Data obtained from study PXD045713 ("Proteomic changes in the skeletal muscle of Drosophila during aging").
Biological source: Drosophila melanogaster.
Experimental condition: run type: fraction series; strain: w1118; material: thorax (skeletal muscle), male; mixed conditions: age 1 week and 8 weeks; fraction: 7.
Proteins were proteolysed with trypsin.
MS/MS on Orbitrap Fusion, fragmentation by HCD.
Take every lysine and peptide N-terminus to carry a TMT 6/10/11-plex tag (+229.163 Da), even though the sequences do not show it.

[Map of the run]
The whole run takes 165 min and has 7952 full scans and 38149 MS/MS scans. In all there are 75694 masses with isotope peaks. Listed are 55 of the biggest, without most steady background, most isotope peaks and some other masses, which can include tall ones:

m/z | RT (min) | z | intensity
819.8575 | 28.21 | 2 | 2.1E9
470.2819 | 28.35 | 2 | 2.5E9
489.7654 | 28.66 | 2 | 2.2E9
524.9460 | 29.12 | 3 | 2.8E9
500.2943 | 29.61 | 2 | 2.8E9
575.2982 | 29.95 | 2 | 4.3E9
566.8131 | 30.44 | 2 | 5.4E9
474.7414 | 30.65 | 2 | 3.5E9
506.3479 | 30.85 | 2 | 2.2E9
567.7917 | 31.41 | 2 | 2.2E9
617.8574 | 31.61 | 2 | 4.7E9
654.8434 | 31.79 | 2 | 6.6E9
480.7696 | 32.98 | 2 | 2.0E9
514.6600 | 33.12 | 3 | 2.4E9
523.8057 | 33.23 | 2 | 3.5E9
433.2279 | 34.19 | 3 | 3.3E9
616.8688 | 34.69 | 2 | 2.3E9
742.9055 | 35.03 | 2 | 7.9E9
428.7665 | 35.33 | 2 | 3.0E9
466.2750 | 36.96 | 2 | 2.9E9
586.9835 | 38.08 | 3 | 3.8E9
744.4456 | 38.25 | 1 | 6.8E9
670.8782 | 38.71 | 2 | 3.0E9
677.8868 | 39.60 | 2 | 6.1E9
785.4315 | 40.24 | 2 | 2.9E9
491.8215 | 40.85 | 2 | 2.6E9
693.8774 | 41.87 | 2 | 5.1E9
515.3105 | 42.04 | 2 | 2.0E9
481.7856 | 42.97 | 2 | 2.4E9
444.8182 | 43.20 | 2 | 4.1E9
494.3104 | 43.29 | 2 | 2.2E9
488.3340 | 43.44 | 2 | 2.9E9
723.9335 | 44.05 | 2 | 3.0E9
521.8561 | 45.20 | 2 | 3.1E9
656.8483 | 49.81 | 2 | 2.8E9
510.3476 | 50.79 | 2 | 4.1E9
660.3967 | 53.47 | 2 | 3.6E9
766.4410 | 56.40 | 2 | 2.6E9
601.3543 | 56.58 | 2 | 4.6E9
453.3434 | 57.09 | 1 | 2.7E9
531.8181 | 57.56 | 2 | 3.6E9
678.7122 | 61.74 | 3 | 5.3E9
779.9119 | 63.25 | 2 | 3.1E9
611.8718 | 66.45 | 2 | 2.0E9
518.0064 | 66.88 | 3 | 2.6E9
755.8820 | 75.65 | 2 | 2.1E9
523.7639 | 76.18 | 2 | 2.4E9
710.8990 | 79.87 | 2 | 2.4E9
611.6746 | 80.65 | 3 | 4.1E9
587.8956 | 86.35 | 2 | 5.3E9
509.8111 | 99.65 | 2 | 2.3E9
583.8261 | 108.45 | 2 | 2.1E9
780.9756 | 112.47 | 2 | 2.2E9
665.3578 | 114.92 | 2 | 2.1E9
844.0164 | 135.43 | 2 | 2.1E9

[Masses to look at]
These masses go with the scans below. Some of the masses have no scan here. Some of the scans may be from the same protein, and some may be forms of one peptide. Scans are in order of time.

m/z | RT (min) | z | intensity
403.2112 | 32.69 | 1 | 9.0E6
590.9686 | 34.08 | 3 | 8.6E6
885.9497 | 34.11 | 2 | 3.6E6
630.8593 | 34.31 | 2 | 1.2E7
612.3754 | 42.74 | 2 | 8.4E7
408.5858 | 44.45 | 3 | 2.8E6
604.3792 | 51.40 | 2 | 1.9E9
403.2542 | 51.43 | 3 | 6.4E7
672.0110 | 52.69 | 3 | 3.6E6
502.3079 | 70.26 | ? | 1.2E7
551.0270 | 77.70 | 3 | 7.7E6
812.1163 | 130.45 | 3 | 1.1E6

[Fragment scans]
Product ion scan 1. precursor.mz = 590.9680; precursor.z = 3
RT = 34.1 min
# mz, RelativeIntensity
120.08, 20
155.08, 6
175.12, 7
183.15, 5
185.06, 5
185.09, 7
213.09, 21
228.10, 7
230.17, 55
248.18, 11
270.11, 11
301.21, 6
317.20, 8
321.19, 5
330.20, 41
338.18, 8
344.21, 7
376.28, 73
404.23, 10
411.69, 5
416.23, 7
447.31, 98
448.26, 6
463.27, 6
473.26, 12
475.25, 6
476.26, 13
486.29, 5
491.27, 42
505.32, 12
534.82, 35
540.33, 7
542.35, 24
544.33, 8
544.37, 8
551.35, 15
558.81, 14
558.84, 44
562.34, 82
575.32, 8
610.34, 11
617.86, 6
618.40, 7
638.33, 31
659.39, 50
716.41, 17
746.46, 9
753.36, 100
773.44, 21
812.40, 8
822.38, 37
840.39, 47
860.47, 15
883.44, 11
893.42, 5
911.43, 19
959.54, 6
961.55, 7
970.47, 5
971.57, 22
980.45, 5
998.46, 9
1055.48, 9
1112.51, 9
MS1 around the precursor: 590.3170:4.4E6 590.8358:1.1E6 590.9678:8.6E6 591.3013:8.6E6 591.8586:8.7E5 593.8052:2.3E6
Best hit: SSSFDSASGGPDAK - 0.99
What each peak is:
  753.36 b(5)
  447.31 y(2)
  562.34 y(3)
  376.28 y(1)
  230.17 whole tag
  659.39 y(4)
  840.39 b(6)
  491.27 b(3)
  330.20 y(4)(2+)
  822.38 b(6)-18
  638.33 b(4)
  773.44 y(6)
  213.09 int(PD)
  120.08 imm(F)
  911.43 b(7)
  716.41 y(5)
  860.47 y(7)
  473.26 b(3)-18
  883.44 a(7)
  610.34 a(4)
  270.11 int(GPD)
  404.23 b(2)
  1055.48 b(9)
  998.46 b(8)
  1112.51 b(10)
  317.20 b(1)
  812.40 a(6)
  544.33 y(3)-18
  185.09 int(PD-28)
  155.08 int(GP)
  463.27 a(3)
  321.19 y(4)-18(2+)
  893.42 b(7)-18
  970.47 a(8)
  980.45 b(8)-18

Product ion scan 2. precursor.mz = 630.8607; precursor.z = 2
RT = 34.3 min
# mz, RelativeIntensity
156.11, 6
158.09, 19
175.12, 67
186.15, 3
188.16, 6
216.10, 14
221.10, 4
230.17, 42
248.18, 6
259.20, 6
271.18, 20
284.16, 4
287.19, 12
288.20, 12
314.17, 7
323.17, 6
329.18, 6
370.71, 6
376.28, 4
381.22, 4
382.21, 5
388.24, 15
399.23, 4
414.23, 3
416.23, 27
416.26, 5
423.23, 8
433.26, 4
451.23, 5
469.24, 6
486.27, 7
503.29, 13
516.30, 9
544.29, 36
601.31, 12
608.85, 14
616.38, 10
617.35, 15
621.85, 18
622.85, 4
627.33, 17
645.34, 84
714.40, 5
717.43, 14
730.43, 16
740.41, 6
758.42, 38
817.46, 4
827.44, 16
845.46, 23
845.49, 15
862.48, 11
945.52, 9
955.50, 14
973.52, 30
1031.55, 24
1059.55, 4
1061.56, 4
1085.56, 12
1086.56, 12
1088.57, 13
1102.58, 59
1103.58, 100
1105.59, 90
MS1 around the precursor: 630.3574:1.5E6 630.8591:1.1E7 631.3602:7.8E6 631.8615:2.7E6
Best hit: GEQTISQLR - 0.99
What each peak is:
  645.34 b(4)
  175.12 y(1)
  230.17 whole tag
  758.42 b(5)
  544.29 b(3)
  973.52 b(7)
  416.23 b(2)
  845.46 b(6)
  271.18 y(2)-17
  158.09 y(1)-17
  621.85 prec-18(2+)
  627.33 b(4)-18
  827.44 b(6)-18
  730.43 a(5)
  388.24 a(2)
  845.49 y(7)
  617.35 a(4)
  955.50 b(7)-18
  717.43 y(6)
  216.10 int(SQ)
  503.29 y(4)
  287.19 b(1)
  288.20 y(2)
  616.38 y(5)
  945.52 a(7)
  516.30 a(3)
  486.27 y(4)-17
  740.41 b(5)-18
  329.18 int(ISQ)
  259.20 a(1)
  416.26 y(3)
  817.46 a(6)
  399.23 y(3)-17

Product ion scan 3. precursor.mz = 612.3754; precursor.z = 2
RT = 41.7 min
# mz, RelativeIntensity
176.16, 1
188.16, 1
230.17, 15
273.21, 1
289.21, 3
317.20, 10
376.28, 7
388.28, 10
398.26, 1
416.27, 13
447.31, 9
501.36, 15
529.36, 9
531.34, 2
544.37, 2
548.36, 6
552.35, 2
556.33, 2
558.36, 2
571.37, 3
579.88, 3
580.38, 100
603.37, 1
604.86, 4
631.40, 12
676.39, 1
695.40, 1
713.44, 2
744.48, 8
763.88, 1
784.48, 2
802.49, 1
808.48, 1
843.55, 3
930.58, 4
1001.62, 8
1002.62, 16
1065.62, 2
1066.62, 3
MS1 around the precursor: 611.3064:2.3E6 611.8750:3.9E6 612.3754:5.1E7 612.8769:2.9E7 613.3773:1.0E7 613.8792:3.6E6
Best hit: SVIM[Oxidation]TAK - 0.75; or SVLM[Oxidation]TAK - 0.20
What each peak is (top candidate):
  580.38 prec-64(2+)
  230.17 whole tag
  501.36 a(3)
  416.27 b(2)
  631.40 y(4)-64
  317.20 b(1)
  388.28 a(2)
  447.31 y(2)
  529.36 b(3)
  744.48 y(5)-64
  376.28 y(1)
  548.36 y(3)
  843.55 y(6)-64
  289.21 a(1)
  713.44 b(5)-64
  784.48 b(6)-64
  531.34 y(3)-17
  695.40 y(4)
  603.37 prec-18(2+)
  398.26 b(2)-18
  808.48 y(5)
  676.39 b(4)

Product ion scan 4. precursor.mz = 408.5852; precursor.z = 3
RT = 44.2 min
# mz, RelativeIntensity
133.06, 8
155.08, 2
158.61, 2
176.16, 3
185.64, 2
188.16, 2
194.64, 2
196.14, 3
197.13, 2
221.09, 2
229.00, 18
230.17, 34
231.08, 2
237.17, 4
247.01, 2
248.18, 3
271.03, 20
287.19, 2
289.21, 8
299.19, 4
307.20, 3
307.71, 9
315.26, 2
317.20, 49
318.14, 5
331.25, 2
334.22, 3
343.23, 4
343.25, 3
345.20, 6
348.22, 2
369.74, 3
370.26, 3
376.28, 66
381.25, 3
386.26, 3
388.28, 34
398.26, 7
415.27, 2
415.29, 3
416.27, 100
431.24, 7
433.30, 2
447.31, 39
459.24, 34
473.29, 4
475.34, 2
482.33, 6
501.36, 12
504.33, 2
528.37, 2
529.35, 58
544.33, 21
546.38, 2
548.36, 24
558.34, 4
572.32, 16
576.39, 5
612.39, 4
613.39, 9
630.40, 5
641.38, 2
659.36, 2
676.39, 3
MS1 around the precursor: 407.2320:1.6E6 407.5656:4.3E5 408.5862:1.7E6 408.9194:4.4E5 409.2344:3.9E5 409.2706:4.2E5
Best hit: SVIM[Oxidation]TAK - 0.75; or SVLM[Oxidation]TAK - 0.20
What each peak is (top candidate):
  416.27 b(2)
  376.28 y(1)
  529.35 b(3)
  317.20 b(1)
  447.31 y(2)
  388.28 a(2)
  230.17 whole tag
  548.36 y(3)
  501.36 a(3)
  289.21 a(1)
  398.26 b(2)-18
  612.39 b(4)-64
  676.39 b(4)

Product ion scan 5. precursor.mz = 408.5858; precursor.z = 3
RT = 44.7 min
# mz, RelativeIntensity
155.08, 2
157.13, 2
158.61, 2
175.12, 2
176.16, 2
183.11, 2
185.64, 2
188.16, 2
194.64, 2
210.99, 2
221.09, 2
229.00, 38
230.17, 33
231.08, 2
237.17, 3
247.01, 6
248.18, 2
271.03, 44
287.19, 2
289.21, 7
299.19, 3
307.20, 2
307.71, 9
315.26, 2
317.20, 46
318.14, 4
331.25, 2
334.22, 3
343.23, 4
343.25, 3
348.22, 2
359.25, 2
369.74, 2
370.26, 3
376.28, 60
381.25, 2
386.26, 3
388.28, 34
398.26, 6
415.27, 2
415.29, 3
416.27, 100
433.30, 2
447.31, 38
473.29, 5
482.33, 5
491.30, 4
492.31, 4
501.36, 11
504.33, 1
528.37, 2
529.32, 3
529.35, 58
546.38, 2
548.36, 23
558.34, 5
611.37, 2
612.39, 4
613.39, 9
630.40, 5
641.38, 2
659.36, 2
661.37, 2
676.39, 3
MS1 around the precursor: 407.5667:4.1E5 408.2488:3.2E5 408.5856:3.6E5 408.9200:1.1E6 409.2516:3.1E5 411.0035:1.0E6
Best hit: SVIM[Oxidation]TAK - 0.75; or SVLM[Oxidation]TAK - 0.20
What each peak is (top candidate):
  416.27 b(2)
  376.28 y(1)
  529.35 b(3)
  317.20 b(1)
  447.31 y(2)
  388.28 a(2)
  230.17 whole tag
  548.36 y(3)
  501.36 a(3)
  289.21 a(1)
  398.26 b(2)-18
  612.39 b(4)-64
  676.39 b(4)
  359.25 y(1)-17

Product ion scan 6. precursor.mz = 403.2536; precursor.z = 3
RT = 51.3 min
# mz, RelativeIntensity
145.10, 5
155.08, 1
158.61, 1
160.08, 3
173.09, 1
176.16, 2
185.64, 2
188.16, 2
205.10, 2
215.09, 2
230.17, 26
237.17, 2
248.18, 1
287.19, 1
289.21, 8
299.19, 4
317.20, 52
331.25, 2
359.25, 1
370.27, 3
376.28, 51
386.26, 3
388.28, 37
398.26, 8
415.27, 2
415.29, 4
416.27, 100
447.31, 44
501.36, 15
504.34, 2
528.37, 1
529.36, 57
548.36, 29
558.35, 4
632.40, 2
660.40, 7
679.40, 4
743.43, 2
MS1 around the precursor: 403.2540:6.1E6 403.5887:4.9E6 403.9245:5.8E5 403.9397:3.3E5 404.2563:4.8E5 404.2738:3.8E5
Best hit: SVIMTAK - 0.75; or SVLMTAK - 0.20
What each peak is (top candidate):
  416.27 b(2)
  529.36 b(3)
  317.20 b(1)
  376.28 y(1)
  447.31 y(2)
  388.28 a(2)
  548.36 y(3)
  230.17 whole tag
  501.36 a(3)
  398.26 b(2)-18
  289.21 a(1)
  660.40 b(4)
  145.10 int(TA-28)
  679.40 y(4)
  743.43 b(5)-18
  632.40 a(4)
  359.25 y(1)-17
  155.08 int(TA-18)
  173.09 int(TA)

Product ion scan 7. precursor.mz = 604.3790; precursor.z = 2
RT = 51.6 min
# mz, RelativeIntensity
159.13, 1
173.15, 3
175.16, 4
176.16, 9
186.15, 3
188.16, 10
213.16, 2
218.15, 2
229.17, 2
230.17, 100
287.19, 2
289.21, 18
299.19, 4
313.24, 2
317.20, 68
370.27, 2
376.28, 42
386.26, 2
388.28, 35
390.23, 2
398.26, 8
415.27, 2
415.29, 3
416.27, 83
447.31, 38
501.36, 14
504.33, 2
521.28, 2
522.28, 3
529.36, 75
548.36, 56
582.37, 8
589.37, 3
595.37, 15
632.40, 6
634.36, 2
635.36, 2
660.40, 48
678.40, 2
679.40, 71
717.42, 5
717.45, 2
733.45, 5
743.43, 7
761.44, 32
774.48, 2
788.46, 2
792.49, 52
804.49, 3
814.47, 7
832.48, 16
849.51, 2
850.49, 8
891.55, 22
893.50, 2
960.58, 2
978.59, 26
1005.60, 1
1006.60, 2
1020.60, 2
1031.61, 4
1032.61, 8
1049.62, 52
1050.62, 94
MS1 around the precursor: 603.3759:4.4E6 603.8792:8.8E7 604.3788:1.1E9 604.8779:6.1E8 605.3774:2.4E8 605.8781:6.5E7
Best hit: SVIMTAK - 0.75; or SVLMTAK - 0.20
What each peak is (top candidate):
  230.17 whole tag
  416.27 b(2)
  529.36 b(3)
  679.40 y(4)
  317.20 b(1)
  548.36 y(3)
  792.49 y(5)
  660.40 b(4)
  376.28 y(1)
  447.31 y(2)
  388.28 a(2)
  761.44 b(5)
  891.55 y(6)
  289.21 a(1)
  832.48 b(6)
  595.37 prec-18(2+)
  501.36 a(3)
  398.26 b(2)-18
  814.47 b(6)-18
  743.43 b(5)-18
  632.40 a(4)
  733.45 a(5)
  804.49 a(6)
  774.48 y(5)-18
  213.16 int(VI)

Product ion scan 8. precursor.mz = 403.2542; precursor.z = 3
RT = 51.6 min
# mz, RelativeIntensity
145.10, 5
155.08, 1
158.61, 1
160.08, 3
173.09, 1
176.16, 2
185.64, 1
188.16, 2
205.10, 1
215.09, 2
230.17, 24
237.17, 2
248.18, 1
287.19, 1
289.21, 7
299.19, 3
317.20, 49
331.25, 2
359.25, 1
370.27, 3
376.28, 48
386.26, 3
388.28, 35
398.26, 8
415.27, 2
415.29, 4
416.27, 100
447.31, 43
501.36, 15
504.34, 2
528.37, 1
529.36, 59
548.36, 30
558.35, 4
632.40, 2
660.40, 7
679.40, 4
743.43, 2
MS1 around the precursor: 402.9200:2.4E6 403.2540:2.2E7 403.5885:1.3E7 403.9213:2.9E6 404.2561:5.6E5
Best hit: SVIMTAK - 0.75; or SVLMTAK - 0.20
What each peak is (top candidate):
  416.27 b(2)
  529.36 b(3)
  317.20 b(1)
  376.28 y(1)
  447.31 y(2)
  388.28 a(2)
  548.36 y(3)
  230.17 whole tag
  501.36 a(3)
  398.26 b(2)-18
  289.21 a(1)
  660.40 b(4)
  145.10 int(TA-28)
  679.40 y(4)
  743.43 b(5)-18
  632.40 a(4)
  359.25 y(1)-17
  155.08 int(TA-18)
  173.09 int(TA)

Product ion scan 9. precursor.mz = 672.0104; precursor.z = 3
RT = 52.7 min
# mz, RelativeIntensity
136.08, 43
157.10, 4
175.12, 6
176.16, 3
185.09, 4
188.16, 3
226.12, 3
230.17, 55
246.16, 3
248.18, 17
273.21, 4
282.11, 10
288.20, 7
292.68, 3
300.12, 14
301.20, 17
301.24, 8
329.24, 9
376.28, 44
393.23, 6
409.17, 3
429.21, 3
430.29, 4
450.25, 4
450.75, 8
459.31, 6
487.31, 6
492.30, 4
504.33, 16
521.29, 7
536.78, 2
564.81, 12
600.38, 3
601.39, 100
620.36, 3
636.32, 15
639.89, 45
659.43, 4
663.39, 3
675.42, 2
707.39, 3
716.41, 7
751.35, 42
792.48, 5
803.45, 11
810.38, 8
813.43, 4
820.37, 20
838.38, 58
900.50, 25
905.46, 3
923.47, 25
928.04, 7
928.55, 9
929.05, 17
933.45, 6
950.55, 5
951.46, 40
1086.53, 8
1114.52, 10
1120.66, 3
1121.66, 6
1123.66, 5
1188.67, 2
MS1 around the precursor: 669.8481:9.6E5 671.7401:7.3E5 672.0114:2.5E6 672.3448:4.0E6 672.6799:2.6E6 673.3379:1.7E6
Best hit: YGADDSLYPSDPQK - 0.99
What each peak is:
  601.39 y(3)
  838.38 b(6)
  230.17 whole tag
  376.28 y(1)
  136.08 imm(Y)
  751.35 b(5)
  951.46 b(7)
  900.50 y(6)
  923.47 a(7)
  820.37 b(6)-18
  301.20 y(3)(2+)
  504.33 y(2)
  636.32 b(4)
  300.12 int(PSD)
  803.45 y(5)
  1114.52 b(8)
  282.11 int(PSD-18)
  450.75 y(6)(2+)
  1086.53 a(8)
  810.38 a(6)
  716.41 y(4)
  521.29 b(3)
  487.31 y(2)-17
  393.23 b(1)
  933.45 b(7)-18
  185.09 int(PS)
  450.25 b(2)
  157.10 int(PS-28)
  226.12 int(PQ)
  292.68 y(3)-17(2+)

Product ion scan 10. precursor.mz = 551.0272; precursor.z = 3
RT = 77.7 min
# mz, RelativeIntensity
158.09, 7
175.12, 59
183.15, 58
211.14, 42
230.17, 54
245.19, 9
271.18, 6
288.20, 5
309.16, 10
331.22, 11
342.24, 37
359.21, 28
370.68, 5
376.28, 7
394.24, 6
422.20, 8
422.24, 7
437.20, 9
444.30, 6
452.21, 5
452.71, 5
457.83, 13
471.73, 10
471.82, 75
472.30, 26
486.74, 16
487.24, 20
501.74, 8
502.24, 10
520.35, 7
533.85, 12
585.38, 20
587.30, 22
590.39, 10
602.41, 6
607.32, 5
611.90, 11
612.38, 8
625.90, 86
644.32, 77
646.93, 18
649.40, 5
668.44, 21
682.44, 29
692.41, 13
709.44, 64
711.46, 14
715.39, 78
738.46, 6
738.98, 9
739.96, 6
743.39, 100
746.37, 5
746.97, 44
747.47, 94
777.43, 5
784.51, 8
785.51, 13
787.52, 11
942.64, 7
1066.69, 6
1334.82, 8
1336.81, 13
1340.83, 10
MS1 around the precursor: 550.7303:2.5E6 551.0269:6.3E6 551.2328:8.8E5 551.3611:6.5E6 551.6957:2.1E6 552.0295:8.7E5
Best hit: ELIKPPNILR - 0.99
What each peak is:
  625.90 b(7)(2+)
  471.82 b(4)(2+)
  709.44 y(6)
  175.12 y(1)
  230.17 whole tag
  682.44 b(8)(2+)
  359.21 b(1)
  472.30 b(2)
  585.38 b(3)
  646.93 y(9)(2+)
  692.41 y(6)-17
  533.85 y(7)(2+)
  331.22 a(1)
  590.39 y(8)(2+)
  309.16 int(PPN)
  738.98 b(9)(2+)
  612.38 y(5)
  422.24 int(PPNI)
  520.35 b(5)(2+)
  158.09 y(1)-17
  942.64 b(4)
  444.30 a(2)
  271.18 y(2)-17
  1066.69 y(7)
  288.20 y(2)

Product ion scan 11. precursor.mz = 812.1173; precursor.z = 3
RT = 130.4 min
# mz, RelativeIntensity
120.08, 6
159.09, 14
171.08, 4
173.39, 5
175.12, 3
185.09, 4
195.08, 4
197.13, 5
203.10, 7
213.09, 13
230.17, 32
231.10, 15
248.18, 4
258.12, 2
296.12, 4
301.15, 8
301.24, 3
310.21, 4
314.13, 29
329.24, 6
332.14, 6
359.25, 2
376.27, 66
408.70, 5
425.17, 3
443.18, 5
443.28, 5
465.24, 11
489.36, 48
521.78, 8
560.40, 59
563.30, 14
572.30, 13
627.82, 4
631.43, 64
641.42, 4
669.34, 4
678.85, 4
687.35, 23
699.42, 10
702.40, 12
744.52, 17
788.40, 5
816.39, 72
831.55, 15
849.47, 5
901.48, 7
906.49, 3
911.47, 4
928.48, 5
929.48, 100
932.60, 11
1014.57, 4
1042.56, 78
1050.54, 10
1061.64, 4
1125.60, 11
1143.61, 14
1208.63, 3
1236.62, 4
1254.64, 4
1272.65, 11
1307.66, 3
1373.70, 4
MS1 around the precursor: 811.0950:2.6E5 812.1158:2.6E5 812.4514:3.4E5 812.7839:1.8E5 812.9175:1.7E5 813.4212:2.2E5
Best hit: VNEDELITETETSLAALK - 0.99
What each peak is:
  929.48 b(6)
  1042.56 b(7)
  816.39 b(5)
  376.27 y(1)
  631.43 y(4)
  560.40 y(3)
  489.36 y(2)
  230.17 whole tag
  314.13 int(TET-18)
  687.35 b(4)
  744.52 y(5)
  231.10 int(TE)
  831.55 y(6)
  1143.61 b(8)
  213.09 int(TE-18)
  1272.65 b(9)
  932.60 y(7)
  1125.60 b(8)-18
  901.48 a(6)
  203.10 int(TE-28)
  332.14 int(TET)
  329.24 b(1)
  788.40 a(5)
  443.28 b(2)
  1061.64 y(8)
  1254.64 b(9)-18
  1014.57 a(7)
  911.47 b(6)-18
  1373.70 b(10)
  669.34 b(4)-18
  301.24 a(1)
  359.25 y(1)-17

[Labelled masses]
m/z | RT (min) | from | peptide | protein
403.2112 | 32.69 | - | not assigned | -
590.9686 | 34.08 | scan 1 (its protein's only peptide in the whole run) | SSSFDSASGGPDAK | rudhira (rests on one peptide)
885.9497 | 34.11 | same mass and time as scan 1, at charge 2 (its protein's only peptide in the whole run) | SSSFDSASGGPDAK | rudhira (rests on one peptide)
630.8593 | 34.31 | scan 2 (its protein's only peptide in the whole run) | GEQTISQLR | Mgtor (rests on one peptide)
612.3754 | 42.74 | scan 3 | SVIM[Oxidation]TAK (I or L uncertain) | IP02537p (A0JQ44)
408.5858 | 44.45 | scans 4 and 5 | SVIM[Oxidation]TAK (I or L uncertain) | IP02537p (A0JQ44)
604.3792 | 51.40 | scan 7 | SVIMTAK (I or L uncertain) | IP02537p (A0JQ44)
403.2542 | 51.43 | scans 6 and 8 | SVIMTAK (I or L uncertain) | IP02537p (A0JQ44)
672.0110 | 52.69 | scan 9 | YGADDSLYPSDPQK | IP02537p (A0JQ44)
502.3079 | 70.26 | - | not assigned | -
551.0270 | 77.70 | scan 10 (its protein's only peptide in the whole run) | ELIKPPNILR | Carmine, isoform A (O76928) (rests on one peptide)
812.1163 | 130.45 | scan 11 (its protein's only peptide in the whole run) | VNEDELITETETSLAALK | CG7988 (rests on one peptide)

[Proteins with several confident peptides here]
- Scans 3, 4, 5, 6, 7, 8 and 9: 2 peptides of IP02537p (A0JQ44). These scans cover residues 18-24 and 80-93 of its 216 residues.